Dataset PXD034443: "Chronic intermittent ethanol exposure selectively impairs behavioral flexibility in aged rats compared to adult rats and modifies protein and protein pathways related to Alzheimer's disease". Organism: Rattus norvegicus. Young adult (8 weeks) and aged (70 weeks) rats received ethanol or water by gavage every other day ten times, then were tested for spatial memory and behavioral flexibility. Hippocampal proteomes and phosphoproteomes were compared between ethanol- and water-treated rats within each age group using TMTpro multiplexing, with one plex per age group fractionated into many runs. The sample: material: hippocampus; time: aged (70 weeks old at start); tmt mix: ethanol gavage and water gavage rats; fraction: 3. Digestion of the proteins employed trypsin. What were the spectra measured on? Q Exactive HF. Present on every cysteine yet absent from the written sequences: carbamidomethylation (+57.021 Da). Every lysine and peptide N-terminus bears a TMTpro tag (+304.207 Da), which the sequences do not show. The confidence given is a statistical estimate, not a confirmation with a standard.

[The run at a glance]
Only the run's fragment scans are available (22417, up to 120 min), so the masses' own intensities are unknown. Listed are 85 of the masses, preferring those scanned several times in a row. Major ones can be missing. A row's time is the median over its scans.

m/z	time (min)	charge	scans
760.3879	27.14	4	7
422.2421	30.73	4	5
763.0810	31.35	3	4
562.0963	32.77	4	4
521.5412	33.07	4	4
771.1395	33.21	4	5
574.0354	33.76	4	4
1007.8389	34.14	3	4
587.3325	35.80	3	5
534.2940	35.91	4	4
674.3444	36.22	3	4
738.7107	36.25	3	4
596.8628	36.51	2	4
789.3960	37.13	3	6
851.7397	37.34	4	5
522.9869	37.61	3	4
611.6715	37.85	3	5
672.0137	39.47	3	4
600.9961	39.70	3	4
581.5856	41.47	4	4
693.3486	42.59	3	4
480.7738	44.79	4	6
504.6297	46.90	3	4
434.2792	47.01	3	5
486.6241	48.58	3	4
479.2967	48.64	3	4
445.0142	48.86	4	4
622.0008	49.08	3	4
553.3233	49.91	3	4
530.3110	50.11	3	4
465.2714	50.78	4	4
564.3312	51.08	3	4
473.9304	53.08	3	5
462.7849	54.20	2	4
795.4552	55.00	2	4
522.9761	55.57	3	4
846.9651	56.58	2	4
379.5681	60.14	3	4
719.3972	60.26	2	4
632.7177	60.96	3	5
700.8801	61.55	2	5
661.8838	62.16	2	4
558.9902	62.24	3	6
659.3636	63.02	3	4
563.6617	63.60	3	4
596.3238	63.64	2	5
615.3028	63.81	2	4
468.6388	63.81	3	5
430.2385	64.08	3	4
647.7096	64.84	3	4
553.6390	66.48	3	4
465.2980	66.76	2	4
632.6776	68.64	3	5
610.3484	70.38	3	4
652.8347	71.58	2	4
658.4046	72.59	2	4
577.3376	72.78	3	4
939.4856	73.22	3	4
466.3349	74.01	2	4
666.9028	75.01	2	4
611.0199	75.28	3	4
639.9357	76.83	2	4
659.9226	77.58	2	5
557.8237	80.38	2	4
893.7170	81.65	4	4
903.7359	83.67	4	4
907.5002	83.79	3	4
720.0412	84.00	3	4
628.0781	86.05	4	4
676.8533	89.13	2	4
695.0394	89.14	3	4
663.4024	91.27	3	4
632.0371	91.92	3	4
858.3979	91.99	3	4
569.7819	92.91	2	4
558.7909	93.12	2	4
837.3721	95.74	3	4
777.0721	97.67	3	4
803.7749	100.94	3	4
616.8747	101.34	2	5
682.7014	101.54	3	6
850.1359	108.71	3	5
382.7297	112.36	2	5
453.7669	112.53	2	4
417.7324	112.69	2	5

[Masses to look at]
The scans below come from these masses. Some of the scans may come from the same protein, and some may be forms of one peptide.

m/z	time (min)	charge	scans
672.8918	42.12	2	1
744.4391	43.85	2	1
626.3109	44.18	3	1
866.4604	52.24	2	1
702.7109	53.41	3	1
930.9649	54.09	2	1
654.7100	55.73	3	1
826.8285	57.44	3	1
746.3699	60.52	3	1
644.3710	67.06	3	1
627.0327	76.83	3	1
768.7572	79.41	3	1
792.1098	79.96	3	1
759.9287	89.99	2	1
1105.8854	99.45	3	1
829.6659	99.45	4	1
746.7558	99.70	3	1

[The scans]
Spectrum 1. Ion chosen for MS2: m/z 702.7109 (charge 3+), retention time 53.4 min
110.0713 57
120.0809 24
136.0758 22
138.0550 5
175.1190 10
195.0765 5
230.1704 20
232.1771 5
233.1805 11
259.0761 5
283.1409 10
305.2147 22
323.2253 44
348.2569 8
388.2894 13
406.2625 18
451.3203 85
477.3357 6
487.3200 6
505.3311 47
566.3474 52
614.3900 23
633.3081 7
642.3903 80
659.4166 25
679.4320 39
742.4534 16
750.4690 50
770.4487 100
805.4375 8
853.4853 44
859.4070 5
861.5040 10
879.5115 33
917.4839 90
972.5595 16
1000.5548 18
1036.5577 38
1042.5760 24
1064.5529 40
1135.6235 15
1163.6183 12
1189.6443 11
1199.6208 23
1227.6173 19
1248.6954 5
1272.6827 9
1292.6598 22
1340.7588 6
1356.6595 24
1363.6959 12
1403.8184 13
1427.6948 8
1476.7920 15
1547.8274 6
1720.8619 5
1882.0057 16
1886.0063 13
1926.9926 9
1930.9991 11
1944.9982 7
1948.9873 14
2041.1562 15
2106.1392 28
Candidate sequences: {"TVHQM(ox)FYEALDK": 0.99}
Protein: Long-chain-fatty-acid--CoA ligase ACSBG1 (Acsbg1, Q924N5)
Fragment assignments: {"y1": 451.32, "y2": 566.35, "y3": 679.43, "y4": 750.47, "y5": 879.51, "y6": 1042.58, "y7": 1189.64, "b1": 406.26, "b2": 505.33, "b3": 642.39, "b4": 770.45, "b5": 917.48, "b6": 1064.55, "b7": 1227.62, "b8": 1356.66, "b9": 1427.69, "y5-H2O": 861.50, "y8-CH4SO": 1272.68, "b2-H2O": 487.32, "b5-CH4SO": 853.49, "b6-CH4SO": 1000.55, "b7-CH4SO": 1163.62, "b8-CH4SO": 1292.66, "b9-CH4SO": 1363.70, "b10-CH4SO": 1476.79, "a2": 477.34, "a3": 614.39, "a4": 742.45, "a6": 1036.56, "a7": 1199.62, "immonium H": 110.07, "immonium F": 120.08, "immonium Y": 136.08, "tag ion": 305.21}

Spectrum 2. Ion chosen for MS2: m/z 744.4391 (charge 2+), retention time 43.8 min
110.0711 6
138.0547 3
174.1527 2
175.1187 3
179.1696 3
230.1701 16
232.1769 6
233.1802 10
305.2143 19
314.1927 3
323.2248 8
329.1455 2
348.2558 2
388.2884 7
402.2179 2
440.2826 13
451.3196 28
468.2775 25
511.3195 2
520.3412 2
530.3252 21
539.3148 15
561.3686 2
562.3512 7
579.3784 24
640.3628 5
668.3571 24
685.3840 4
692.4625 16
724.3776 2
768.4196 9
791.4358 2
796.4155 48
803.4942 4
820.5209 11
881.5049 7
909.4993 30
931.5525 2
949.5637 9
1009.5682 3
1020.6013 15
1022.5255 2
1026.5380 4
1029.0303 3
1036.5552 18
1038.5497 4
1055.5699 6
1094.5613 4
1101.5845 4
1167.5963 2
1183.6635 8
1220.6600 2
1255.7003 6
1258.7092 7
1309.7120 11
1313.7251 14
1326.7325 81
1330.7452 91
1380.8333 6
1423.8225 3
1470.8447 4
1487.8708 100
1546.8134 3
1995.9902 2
Candidate sequences: {"YAEQIQK": 0.99}
Protein: BLOC-1-related complex subunit 5 (Borcs5, F7EXS9)
Fragment assignments: {"y1": 451.32, "y2": 579.38, "y3": 692.46, "y4": 820.52, "y5": 949.56, "y6": 1020.60, "b1": 468.28, "b2": 539.31, "b3": 668.36, "b4": 796.42, "b5": 909.50, "y2-H2O": 561.37, "y2-NH3": 562.35, "y4-NH3": 803.49, "y5-H2O": 931.55, "a1": 440.28, "a2": 511.32, "a3": 640.36, "a4": 768.42, "a5": 881.50, "p": 1487.87, "int. AEQ": 329.15, "tag ion": 305.21}

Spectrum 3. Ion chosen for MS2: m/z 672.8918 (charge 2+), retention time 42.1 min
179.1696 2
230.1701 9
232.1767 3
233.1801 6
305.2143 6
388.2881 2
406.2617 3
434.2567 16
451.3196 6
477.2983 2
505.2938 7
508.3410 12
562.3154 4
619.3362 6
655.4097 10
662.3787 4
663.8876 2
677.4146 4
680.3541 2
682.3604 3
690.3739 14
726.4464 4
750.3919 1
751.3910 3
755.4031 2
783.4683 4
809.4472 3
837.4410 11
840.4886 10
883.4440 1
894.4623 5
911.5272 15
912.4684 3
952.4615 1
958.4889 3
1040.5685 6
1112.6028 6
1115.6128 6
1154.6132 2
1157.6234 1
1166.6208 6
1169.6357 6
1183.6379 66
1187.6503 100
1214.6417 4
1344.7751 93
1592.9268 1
Candidate sequences: {"EAGGAFGK": 0.99}
Protein: ATPase inhibitor, mitochondrial (Atp5if1, Q03344)
Fragment assignments: {"y1": 451.32, "y2": 508.34, "y3": 655.41, "y4": 726.45, "y5": 783.47, "y6": 840.49, "y7": 911.53, "b1": 434.26, "b2": 505.29, "b3": 562.32, "b4": 619.34, "b5": 690.37, "b6": 837.44, "b7": 894.46, "a1": 406.26, "a2": 477.30, "a5": 662.38, "a6": 809.45, "p-H2O 2+": 663.89, "p": 1344.78, "tag ion": 305.21}

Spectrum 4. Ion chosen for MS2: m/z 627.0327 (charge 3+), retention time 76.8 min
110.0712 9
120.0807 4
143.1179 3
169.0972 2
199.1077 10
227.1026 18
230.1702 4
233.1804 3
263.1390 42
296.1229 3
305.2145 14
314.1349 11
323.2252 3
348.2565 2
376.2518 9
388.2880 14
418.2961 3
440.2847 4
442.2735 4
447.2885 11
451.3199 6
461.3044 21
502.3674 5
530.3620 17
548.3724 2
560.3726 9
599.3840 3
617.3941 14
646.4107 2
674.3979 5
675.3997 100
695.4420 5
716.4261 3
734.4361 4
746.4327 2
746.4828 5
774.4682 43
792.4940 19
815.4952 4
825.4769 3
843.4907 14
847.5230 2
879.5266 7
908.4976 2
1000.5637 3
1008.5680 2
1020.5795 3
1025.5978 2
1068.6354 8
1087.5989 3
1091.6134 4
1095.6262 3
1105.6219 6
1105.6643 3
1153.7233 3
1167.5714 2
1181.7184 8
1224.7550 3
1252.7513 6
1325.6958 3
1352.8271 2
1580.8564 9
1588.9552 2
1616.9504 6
Candidate sequences: {"AALDVPESPKPF": 0.99}
Protein: Trafficking protein particle complex subunit 12 (Trappc12, D3ZE49)
Fragment assignments: {"y2": 263.14, "y3": 695.44, "y4": 792.49, "y5": 879.53, "y6": 1008.57, "y7": 1105.62, "b1": 376.25, "b2": 447.29, "b3": 560.37, "b4": 675.40, "b5": 774.47, "b7": 1000.56, "b8": 1087.60, "b10": 1616.95, "a1": 348.26, "a10": 1588.96, "int. PE-CO": 199.11, "int. PE": 227.10, "int. PES-H2O": 296.12, "int. PES": 314.13, "int. PK-CO": 502.37, "int. PK": 530.36, "int. SPK-H2O": 599.38, "int. SPK": 617.39, "int. ESPK": 746.43, "int. PESPK": 843.49, "immonium F": 120.08, "tag ion": 305.21}

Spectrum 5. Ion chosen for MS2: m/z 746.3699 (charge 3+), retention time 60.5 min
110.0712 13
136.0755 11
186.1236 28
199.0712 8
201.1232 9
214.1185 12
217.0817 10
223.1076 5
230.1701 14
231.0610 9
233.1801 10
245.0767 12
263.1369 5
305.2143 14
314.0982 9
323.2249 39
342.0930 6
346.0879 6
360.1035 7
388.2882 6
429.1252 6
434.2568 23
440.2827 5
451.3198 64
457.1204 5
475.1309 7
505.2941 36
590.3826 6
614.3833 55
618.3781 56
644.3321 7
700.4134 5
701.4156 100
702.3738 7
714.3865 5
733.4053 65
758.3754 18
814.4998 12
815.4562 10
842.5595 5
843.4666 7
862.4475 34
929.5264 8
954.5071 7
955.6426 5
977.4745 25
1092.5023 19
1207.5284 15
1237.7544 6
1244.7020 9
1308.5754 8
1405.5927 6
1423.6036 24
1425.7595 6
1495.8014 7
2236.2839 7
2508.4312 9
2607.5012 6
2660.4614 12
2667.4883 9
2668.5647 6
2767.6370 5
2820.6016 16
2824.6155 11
Candidate sequences: {"EALDEDDDTDISYK": 0.99}
Protein: Sodium/bile acid cotransporter 4 (Slc10a4, Q5PT56)
Fragment assignments: {"y1": 451.32, "y2": 614.38, "y3": 701.42, "y4": 814.50, "y5": 929.53, "b1": 434.26, "b2": 505.29, "b3": 618.38, "b4": 733.41, "b5": 862.45, "b6": 977.47, "b7": 1092.50, "b8": 1207.53, "b9": 1308.58, "b10": 1423.60, "b10-H2O": 1405.59, "a3": 590.38, "int. DT-H2O": 199.07, "int. IS": 201.12, "int. DT": 217.08, "int. DD": 231.06, "int. DE": 245.08, "int. DED-H2O": 342.09, "int. DDD": 346.09, "int. DED": 360.10, "int. DEDD": 475.13, "immonium Y": 136.08, "tag ion": 305.21}

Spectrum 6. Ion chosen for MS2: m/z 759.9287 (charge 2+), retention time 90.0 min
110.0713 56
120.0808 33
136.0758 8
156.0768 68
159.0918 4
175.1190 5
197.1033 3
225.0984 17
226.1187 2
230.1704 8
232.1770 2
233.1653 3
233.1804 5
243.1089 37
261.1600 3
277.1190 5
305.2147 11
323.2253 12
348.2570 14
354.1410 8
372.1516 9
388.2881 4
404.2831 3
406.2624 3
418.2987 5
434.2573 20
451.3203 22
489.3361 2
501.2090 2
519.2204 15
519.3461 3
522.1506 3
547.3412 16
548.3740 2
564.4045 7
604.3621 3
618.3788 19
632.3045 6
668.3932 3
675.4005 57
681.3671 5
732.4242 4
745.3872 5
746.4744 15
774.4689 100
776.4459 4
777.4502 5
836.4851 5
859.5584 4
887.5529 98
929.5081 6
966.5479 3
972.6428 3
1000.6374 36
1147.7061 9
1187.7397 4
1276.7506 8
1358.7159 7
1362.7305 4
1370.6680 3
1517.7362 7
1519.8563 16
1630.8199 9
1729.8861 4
Candidate sequences: {"ELAGVLIFESH": 0.99}
Protein: Rap guanine nucleotide exchange factor 4 (Rapgef4, D3KR63)
Fragment assignments: {"y1": 156.08, "y2": 243.11, "y3": 372.15, "y4": 519.22, "y5": 632.30, "y6": 745.39, "b1": 434.26, "b2": 547.34, "b3": 618.38, "b4": 675.40, "b5": 774.47, "b6": 887.55, "b7": 1000.64, "b8": 1147.71, "b9": 1276.75, "y2-H2O": 225.10, "y3-H2O": 354.14, "y4-H2O": 501.21, "a1": 406.26, "a2": 519.35, "a5": 746.47, "a6": 859.56, "a7": 972.64, "int. IF-CO": 233.17, "int. IF": 261.16, "int. FE": 277.12, "immonium H": 110.07, "immonium F": 120.08, "tag ion": 305.21}

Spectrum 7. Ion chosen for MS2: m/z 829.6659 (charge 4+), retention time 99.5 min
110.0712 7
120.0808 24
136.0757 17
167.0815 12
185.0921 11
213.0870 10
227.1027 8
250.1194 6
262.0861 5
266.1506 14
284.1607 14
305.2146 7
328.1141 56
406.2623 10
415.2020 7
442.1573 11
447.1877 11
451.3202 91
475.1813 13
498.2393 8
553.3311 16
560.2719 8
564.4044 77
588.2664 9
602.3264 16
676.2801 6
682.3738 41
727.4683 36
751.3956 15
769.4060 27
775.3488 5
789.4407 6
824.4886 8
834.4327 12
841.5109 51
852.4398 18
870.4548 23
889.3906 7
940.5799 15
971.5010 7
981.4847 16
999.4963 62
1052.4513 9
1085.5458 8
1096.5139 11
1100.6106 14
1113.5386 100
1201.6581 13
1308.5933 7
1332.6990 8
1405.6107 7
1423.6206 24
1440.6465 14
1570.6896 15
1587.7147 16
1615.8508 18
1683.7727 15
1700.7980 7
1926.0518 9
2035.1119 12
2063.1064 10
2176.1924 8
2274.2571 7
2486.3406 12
Candidate sequences: {"TFESTENPDDFLPSVMTCVNYLK": 0.99}
Protein: E3 ubiquitin-protein ligase TRIP12 (Trip12, F1LP64)
Fragment assignments: {"y1": 451.32, "y2": 564.40, "y3": 727.47, "y4": 841.51, "y5": 940.58, "y6": 1100.61, "y7": 1201.66, "y8": 1332.70, "y11": 1615.85, "b1": 406.26, "b2": 553.33, "b3": 682.37, "b4": 769.41, "b5": 870.45, "b6": 999.50, "b7": 1113.54, "b10": 1440.65, "b11": 1587.71, "b12": 1700.80, "y4-NH3": 824.49, "b4-H2O": 751.40, "b5-H2O": 852.44, "b6-H2O": 981.48, "b7-NH3": 1096.51, "b9-NH3": 1308.59, "b10-NH3": 1423.62, "b11-NH3": 1570.69, "b12-NH3": 1683.77, "a6": 971.50, "a7": 1085.55, "int. PS-H2O": 167.08, "int. PS": 185.09, "int. PD": 213.09, "int. TC": 262.09, "int. PSV-H2O": 266.15, "int. PSV": 284.16, "int. PDD": 328.11, "int. PSVM": 415.20, "int. NPDD": 442.16, "int. PDDF": 475.18, "int. PDDFL": 588.27, "int. PSVMTC": 676.28, "immonium F": 120.08, "immonium Y": 136.08, "tag ion": 305.21}

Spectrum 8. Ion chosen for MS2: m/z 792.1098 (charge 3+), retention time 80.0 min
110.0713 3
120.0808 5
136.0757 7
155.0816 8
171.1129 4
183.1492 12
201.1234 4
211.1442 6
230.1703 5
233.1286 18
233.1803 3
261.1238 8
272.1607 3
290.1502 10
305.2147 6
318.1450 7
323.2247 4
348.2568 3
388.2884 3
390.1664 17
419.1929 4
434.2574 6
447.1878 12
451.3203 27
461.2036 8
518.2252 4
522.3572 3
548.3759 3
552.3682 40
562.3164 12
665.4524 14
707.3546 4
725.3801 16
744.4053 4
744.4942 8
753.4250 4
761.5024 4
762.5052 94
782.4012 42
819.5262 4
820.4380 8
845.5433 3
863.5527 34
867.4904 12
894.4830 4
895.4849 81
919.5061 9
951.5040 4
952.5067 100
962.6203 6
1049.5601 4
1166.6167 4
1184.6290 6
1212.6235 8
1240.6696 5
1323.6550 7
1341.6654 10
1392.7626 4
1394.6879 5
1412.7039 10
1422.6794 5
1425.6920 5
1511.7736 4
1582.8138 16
Candidate sequences: {"EQYGLGPYEAVTPLTK": 0.99}
Protein: TP53-binding protein 1 (Tp53bp1, F1M842)
Fragment assignments: {"y1": 451.32, "y2": 552.37, "y3": 665.45, "y4": 762.51, "y5": 863.55, "y6": 962.62, "b1": 434.26, "b2": 562.32, "b3": 725.38, "b4": 782.40, "b5": 895.48, "b6": 952.51, "b7": 1049.56, "b8": 1212.62, "b9": 1341.67, "b10": 1412.70, "b11": 1511.77, "y4-H2O": 744.49, "y5-H2O": 845.54, "b9-H2O": 1323.66, "b10-H2O": 1394.69, "a5": 867.49, "a8": 1184.63, "int. GP": 155.08, "int. GL": 171.11, "int. PL-CO": 183.15, "int. VT": 201.12, "int. PL": 211.14, "int. PY-CO": 233.13, "int. PY": 261.12, "int. AVT": 272.16, "int. GPY": 318.15, "int. PYE": 390.17, "int. GPYE": 447.19, "int. PYEA": 461.20, "immonium Y": 136.08, "tag ion": 305.21}

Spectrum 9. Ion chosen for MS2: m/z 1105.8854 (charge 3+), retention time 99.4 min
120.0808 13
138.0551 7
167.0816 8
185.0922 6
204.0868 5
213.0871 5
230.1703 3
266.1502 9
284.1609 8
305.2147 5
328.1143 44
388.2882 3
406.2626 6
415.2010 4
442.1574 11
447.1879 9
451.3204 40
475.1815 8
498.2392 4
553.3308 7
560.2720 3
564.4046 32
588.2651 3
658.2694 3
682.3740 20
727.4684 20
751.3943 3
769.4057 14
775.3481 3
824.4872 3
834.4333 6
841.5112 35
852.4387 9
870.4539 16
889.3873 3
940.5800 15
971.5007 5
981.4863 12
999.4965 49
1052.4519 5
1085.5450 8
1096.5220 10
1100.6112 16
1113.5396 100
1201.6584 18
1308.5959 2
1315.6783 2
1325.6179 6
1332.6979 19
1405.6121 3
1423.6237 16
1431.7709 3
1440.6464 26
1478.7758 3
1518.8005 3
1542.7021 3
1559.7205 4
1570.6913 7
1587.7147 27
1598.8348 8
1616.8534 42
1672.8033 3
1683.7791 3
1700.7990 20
Same neutral mass as scan 7, at another charge and at about the same time. Recurring here: that scan's y1, y2, y3, y4, y5, y6, y7 and y8.
Candidate sequences: {"TFESTENPDDFLPSVMTCVNYLK": 0.99}
Protein: E3 ubiquitin-protein ligase TRIP12 (Trip12, F1LP64)
Fragment assignments: {"y1": 451.32, "y2": 564.40, "y3": 727.47, "y4": 841.51, "y5": 940.58, "y6": 1100.61, "y7": 1201.66, "y8": 1332.70, "y9": 1431.77, "y10": 1518.80, "b1": 406.26, "b2": 553.33, "b3": 682.37, "b4": 769.41, "b5": 870.45, "b6": 999.50, "b7": 1113.54, "b9": 1325.62, "b10": 1440.65, "b11": 1587.71, "b12": 1700.80, "y4-NH3": 824.49, "y8-NH3": 1315.68, "y11-NH3": 1598.83, "b4-H2O": 751.39, "b5-H2O": 852.44, "b6-H2O": 981.49, "b7-NH3": 1096.52, "b9-NH3": 1308.60, "b10-NH3": 1423.62, "b11-NH3": 1570.69, "b12-NH3": 1683.78, "a6": 971.50, "a7": 1085.55, "a11": 1559.72, "a12": 1672.80, "int. PS-H2O": 167.08, "int. PS": 185.09, "int. PD": 213.09, "int. PSV-H2O": 266.15, "int. PSV": 284.16, "int. PDD": 328.11, "int. PSVM": 415.20, "int. NPDD": 442.16, "int. PDDF": 475.18, "int. PDDFL": 588.27, "immonium F": 120.08, "tag ion": 305.21}

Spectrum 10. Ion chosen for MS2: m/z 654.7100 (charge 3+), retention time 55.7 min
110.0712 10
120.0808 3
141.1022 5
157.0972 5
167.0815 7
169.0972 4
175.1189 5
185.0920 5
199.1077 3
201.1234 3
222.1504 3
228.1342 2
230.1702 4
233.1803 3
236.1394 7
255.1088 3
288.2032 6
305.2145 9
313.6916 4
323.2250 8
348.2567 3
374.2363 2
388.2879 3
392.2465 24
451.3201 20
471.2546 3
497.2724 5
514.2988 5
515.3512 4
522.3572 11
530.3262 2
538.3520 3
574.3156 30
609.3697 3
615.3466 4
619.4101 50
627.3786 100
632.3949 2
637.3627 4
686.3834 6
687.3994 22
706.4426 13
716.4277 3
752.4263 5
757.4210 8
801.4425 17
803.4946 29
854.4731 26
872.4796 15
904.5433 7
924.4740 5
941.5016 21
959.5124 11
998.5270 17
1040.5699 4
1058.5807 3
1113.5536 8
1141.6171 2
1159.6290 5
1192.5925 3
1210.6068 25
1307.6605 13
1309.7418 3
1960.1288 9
Candidate sequences: {"PGDLNASVTPSPAK": 0.99}
Protein: BLOC-1-related complex subunit 5 (Borcs5, F7EXS9)
Fragment assignments: {"y1": 451.32, "y2": 522.36, "y3": 619.41, "y4": 706.44, "y5": 803.49, "y6": 904.54, "y12 2+": 752.43, "b3": 574.32, "b4": 687.40, "b5": 801.44, "b6": 872.48, "b7": 959.51, "b8": 1058.58, "b9": 1159.63, "b6-H2O": 854.47, "b7-H2O": 941.50, "b8-H2O": 1040.57, "b9-H2O": 1141.62, "int. PA-CO": 141.10, "int. PS-CO": 157.10, "int. PS-H2O": 167.08, "int. PA": 169.10, "int. PS": 185.09, "int. TP": 199.11, "int. VT": 201.12, "int. LN": 228.13, "tag ion": 305.21}

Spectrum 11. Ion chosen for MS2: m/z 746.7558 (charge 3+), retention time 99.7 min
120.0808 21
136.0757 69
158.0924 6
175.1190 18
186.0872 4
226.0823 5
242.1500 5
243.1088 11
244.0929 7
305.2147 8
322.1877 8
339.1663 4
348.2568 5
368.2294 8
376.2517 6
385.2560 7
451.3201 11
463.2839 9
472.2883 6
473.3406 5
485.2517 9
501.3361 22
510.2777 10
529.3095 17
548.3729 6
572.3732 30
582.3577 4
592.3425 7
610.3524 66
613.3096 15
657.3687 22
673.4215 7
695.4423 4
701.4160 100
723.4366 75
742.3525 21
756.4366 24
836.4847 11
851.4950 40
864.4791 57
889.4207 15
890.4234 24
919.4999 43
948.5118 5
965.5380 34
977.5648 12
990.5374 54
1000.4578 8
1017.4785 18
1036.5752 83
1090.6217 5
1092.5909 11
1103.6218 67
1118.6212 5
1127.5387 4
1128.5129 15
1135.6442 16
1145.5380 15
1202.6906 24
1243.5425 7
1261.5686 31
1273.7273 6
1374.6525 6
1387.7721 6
Candidate sequences: {"ASFLQNAVLAYVQGSPLR": 0.99}
Protein: Leucine rich repeat containing 45 (Lrrc45, A0A0G2K878)
Fragment assignments: {"y1": 175.12, "y3": 385.26, "y4": 472.29, "y5": 529.31, "y6": 657.37, "y7": 756.44, "y8": 919.50, "y9": 990.54, "y10": 1103.62, "y11": 1202.69, "y12": 1273.73, "y13": 1387.77, "b1": 376.25, "b2": 463.28, "b3": 610.35, "b4": 723.44, "b5": 851.50, "b6": 965.54, "b7": 1036.58, "b8": 1135.64, "y1-NH3": 158.09, "y3-NH3": 368.23, "b3-H2O": 592.34, "b6-NH3": 948.51, "b8-NH3": 1118.62, "a1": 348.26, "a3": 582.36, "a4": 695.44, "int. NA": 186.09, "int. LQ": 242.15, "int. QN": 243.11, "immonium F": 120.08, "immonium Y": 136.08, "tag ion": 305.21}

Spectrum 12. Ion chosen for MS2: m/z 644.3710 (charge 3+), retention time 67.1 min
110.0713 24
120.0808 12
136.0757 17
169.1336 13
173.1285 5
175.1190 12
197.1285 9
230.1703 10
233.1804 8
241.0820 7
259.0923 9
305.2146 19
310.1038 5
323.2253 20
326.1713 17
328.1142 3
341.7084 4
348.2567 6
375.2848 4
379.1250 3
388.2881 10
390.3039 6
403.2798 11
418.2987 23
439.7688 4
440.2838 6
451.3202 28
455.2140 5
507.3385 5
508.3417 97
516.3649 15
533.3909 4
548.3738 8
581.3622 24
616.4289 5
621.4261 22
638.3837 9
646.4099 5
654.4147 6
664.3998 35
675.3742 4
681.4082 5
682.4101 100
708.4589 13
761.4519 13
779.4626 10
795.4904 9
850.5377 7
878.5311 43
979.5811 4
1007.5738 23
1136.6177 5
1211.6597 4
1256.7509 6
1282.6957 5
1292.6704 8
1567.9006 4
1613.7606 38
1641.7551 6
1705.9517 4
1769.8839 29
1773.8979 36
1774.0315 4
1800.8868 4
Candidate sequences: {"IYTPVEESSIGK": 0.99}
Protein: Anaphase-promoting complex subunit 10 (Anapc10, A6IYH7)
Fragment assignments: {"y1": 451.32, "y2": 508.34, "y3": 621.43, "y4": 708.46, "y5": 795.49, "b1": 418.30, "b2": 581.36, "b3": 682.41, "b4": 779.46, "b5": 878.53, "b6": 1007.57, "b7": 1136.62, "b3-H2O": 664.40, "b4-H2O": 761.45, "b9-H2O": 1292.67, "a1": 390.30, "a3": 654.41, "a5": 850.54, "a6": 979.58, "int. PV-CO": 169.13, "int. PV": 197.13, "int. EE-H2O": 241.08, "int. EE": 259.09, "int. PVE": 326.17, "int. PVEE": 455.21, "immonium Y": 136.08, "tag ion": 305.21}

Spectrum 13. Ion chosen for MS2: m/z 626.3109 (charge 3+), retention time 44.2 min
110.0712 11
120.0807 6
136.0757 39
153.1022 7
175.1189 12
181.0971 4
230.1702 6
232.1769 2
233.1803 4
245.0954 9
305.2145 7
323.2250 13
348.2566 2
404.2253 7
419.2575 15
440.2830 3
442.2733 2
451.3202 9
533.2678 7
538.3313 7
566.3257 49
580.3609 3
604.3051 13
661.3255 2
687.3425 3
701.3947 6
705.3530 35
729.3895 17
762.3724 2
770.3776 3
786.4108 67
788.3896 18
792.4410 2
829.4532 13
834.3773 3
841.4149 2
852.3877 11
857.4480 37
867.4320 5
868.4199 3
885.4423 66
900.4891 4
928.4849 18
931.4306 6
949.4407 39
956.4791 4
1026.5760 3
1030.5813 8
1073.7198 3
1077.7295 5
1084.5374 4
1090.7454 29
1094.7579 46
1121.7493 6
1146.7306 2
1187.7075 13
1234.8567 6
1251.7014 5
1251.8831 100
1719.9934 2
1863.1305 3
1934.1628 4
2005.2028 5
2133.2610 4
Candidate sequences: {"NFYGAAPM(ox)TAETQR": 0.99}
Protein: Long-chain-fatty-acid--CoA ligase ACSBG1 (Acsbg1, Q924N5)
Fragment assignments: {"y1": 175.12, "y3": 404.23, "y4": 533.27, "y5": 604.31, "y6": 705.35, "y7": 852.39, "y8": 949.44, "b1": 419.26, "b2": 566.33, "b3": 729.39, "b4": 786.41, "b5": 857.45, "b6": 928.48, "y6-H2O": 687.34, "y7-CH4SO": 788.39, "y7-H2O": 834.38, "y8-CH4SO": 885.44, "y8-H2O": 931.43, "y9-CH4SO": 956.48, "y11-CH4SO": 1084.54, "a2": 538.33, "a3": 701.39, "a5": 829.45, "a6": 900.49, "int. PM(ox)": 245.10, "immonium F": 120.08, "immonium Y": 136.08, "tag ion": 305.21}

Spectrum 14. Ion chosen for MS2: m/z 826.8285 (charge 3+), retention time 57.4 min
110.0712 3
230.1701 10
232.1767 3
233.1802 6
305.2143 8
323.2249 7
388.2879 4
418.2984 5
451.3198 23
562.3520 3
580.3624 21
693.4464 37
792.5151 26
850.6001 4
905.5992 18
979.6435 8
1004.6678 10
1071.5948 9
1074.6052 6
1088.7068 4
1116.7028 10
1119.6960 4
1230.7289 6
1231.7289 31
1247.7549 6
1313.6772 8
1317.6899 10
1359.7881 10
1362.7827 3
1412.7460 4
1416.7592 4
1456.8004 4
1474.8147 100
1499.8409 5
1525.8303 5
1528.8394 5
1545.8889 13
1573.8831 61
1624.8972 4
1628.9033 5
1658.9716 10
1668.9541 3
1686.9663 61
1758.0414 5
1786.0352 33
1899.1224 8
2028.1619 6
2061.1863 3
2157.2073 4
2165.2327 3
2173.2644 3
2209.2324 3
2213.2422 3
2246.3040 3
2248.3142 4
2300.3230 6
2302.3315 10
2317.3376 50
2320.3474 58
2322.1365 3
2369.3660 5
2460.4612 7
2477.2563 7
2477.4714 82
Candidate sequences: {"LKEHDQDVLVLEK": 0.99}
Protein: Rap guanine nucleotide exchange factor 4 (Rapgef4, D3KR63)
Fragment assignments: {"y1": 451.32, "y2": 580.36, "y3": 693.45, "y4": 792.52, "y5": 905.60, "y6": 1004.67, "y7": 1119.70, "y8": 1247.75, "y9": 1362.78, "y10": 1499.84, "y12": 2061.19, "b1": 418.30, "b2": 850.60, "b3": 979.64, "b4": 1116.70, "b5": 1231.73, "b6": 1359.79, "b7": 1474.81, "b8": 1573.88, "b9": 1686.97, "b10": 1786.04, "b11": 1899.12, "b12": 2028.16, "y2-H2O": 562.35, "y8-NH3": 1230.73, "b7-H2O": 1456.80, "b9-H2O": 1668.95, "a4": 1088.71, "a8": 1545.89, "a9": 1658.97, "a10": 1758.04, "immonium H": 110.07, "tag ion": 305.21}

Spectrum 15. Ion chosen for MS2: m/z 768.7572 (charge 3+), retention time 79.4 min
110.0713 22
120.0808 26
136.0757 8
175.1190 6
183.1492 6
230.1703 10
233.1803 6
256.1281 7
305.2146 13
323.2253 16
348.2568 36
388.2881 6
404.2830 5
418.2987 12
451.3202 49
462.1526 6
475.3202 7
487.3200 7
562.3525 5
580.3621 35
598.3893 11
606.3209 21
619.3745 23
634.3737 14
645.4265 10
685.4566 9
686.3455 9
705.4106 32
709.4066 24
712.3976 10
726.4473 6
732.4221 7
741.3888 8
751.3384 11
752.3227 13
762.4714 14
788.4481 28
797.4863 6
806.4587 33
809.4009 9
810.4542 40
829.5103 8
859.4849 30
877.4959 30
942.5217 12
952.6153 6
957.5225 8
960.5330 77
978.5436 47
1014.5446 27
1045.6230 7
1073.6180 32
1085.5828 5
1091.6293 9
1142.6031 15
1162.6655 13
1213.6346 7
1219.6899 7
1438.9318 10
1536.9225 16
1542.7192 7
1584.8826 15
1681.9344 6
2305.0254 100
Candidate sequences: {"LSEATATLAGAGFTEEK": 0.99}
Protein: Protein-serine O-palmitoleoyltransferase porcupine (Porcn, A0A8I5Y6B0)
Fragment assignments: {"y1": 451.32, "y2": 580.36, "y3": 709.41, "y4": 810.45, "y5": 957.52, "y6": 1014.54, "y7": 1085.58, "y8": 1142.60, "y9": 1213.63, "b1": 418.30, "b3": 634.37, "b4": 705.41, "b5": 806.46, "b6": 877.50, "b7": 978.54, "b8": 1091.63, "b9": 1162.67, "b10": 1219.69, "y2-H2O": 562.35, "y12-NH3 2+": 741.39, "b2-H2O": 487.32, "b5-H2O": 788.45, "b6-H2O": 859.48, "b7-H2O": 960.53, "b8-H2O": 1073.62, "immonium F": 120.08, "tag ion": 305.21}

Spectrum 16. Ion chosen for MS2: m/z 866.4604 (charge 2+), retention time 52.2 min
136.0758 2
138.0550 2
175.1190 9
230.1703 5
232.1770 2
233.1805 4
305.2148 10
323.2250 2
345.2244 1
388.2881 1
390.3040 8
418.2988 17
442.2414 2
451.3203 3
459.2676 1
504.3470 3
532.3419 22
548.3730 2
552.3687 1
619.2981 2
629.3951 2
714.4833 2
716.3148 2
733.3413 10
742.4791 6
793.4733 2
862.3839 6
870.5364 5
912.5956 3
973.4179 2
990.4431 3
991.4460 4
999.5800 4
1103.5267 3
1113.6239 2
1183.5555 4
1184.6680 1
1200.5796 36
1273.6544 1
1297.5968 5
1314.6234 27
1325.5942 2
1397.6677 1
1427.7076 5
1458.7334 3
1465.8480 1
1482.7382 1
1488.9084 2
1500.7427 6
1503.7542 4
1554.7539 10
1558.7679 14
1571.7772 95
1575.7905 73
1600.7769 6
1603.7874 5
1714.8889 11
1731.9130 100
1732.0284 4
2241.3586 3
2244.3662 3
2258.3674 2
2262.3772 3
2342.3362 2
Candidate sequences: {"LNPLQENCNAVR": 0.99}
Protein: Endosomal transmembrane epsin interactor 2 (Entrep2, A0ABK0LRU4)
Fragment assignments: {"y1": 175.12, "y3": 345.22, "y4": 459.27, "y5": 619.30, "y6": 733.34, "y7": 862.38, "y8": 990.44, "y9": 1103.53, "y10": 1200.58, "y11": 1314.62, "b1": 418.30, "b2": 532.34, "b3": 629.40, "b4": 742.48, "b5": 870.54, "b6": 999.58, "b7": 1113.62, "b8": 1273.65, "b10": 1458.73, "y4-NH3": 442.24, "y6-NH3": 716.31, "y8-NH3": 973.42, "y10-NH3": 1183.56, "y11-NH3": 1297.60, "a1": 390.30, "a2": 504.35, "a4": 714.48, "p": 1731.91, "tag ion": 305.21, "y8 M+1": 991.45}

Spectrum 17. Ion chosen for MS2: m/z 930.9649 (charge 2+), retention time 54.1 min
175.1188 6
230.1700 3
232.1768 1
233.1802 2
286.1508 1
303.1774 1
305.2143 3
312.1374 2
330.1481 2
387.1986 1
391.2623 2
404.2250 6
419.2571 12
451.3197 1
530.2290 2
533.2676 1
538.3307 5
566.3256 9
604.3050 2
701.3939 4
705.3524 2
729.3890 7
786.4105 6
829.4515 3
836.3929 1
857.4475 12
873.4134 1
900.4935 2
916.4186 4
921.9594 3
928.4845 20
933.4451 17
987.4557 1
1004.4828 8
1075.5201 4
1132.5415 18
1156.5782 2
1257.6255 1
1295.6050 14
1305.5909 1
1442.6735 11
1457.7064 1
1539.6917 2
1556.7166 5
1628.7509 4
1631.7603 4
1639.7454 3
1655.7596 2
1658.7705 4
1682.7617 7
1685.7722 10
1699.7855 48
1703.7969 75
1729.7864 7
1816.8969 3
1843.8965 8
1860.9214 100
Against scan 13, this peptide measures about 16.00 Da lighter. Shared peaks include that scan's b4, b5, b6, y1, y3, y4, y5 and y6. Shifted by that mass: scan 13's y7 to 836.39, y8 to 933.45.
Candidate sequences: {"NFYGAAPMTAETQR": 0.99}
Protein: Long-chain-fatty-acid--CoA ligase ACSBG1 (Acsbg1, Q924N5)
Fragment assignments: {"y1": 175.12, "y2": 303.18, "y3": 404.23, "y4": 533.27, "y5": 604.31, "y6": 705.35, "y7": 836.39, "y8": 933.45, "y9": 1004.48, "y10": 1075.52, "y11": 1132.54, "y12": 1295.61, "y13": 1442.67, "b1": 419.26, "b2": 566.33, "b3": 729.39, "b4": 786.41, "b5": 857.45, "b6": 928.48, "b8": 1156.58, "b9": 1257.63, "b11": 1457.71, "y2-NH3": 286.15, "y3-NH3": 387.20, "y8-NH3": 916.42, "y9-NH3": 987.46, "a1": 391.26, "a2": 538.33, "a3": 701.39, "a5": 829.45, "a6": 900.49, "p-H2O 2+": 921.96, "p": 1860.92, "int. PMT-H2O": 312.14, "int. PMT": 330.15, "int. PMTAE": 530.23, "tag ion": 305.21}

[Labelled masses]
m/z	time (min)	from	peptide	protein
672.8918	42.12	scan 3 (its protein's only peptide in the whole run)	EAGGAFGK	Atp5if1 (rests on one peptide)
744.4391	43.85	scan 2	YAEQIQK	Borcs5
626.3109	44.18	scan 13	NFYGAAPM(ox)TAETQR	Acsbg1
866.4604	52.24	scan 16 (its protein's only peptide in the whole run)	LNPLQENCNAVR	Entrep2 (rests on one peptide)
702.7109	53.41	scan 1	TVHQM(ox)FYEALDK	Acsbg1
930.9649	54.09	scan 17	NFYGAAPMTAETQR	Acsbg1
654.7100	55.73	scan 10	PGDLNASVTPSPAK	Borcs5
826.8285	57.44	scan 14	LKEHDQDVLVLEK	Rapgef4
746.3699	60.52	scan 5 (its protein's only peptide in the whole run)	EALDEDDDTDISYK	Slc10a4 (rests on one peptide)
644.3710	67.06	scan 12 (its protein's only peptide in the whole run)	IYTPVEESSIGK	Anapc10 (rests on one peptide)
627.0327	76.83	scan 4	AALDVPESPKPF	Trappc12
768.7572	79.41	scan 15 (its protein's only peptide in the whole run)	LSEATATLAGAGFTEEK	Porcn (rests on one peptide)
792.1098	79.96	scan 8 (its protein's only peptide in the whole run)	EQYGLGPYEAVTPLTK	Tp53bp1 (rests on one peptide)
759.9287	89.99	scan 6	ELAGVLIFESH	Rapgef4
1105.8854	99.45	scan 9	TFESTENPDDFLPSVMTCVNYLK	Trip12
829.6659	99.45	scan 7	TFESTENPDDFLPSVMTCVNYLK	Trip12
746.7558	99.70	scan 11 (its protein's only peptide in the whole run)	ASFLQNAVLAYVQGSPLR	Lrrc45 (rests on one peptide)

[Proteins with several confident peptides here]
- Scans 1, 13 and 17: 2 peptides of Long-chain-fatty-acid--CoA ligase ACSBG1 (Acsbg1, Q924N5). These scans cover residues 101-112 and 445-458 of its 721 residues.
- Scans 2 and 10: 2 peptides of BLOC-1-related complex subunit 5 (Borcs5, F7EXS9). These scans cover residues 13-26 and 142-148 of its 195 residues.
- Scans 6 and 14: 2 peptides of Rap guanine nucleotide exchange factor 4 (Rapgef4, D3KR63). These scans cover residues 367-377 and 467-479 of its 1011 residues.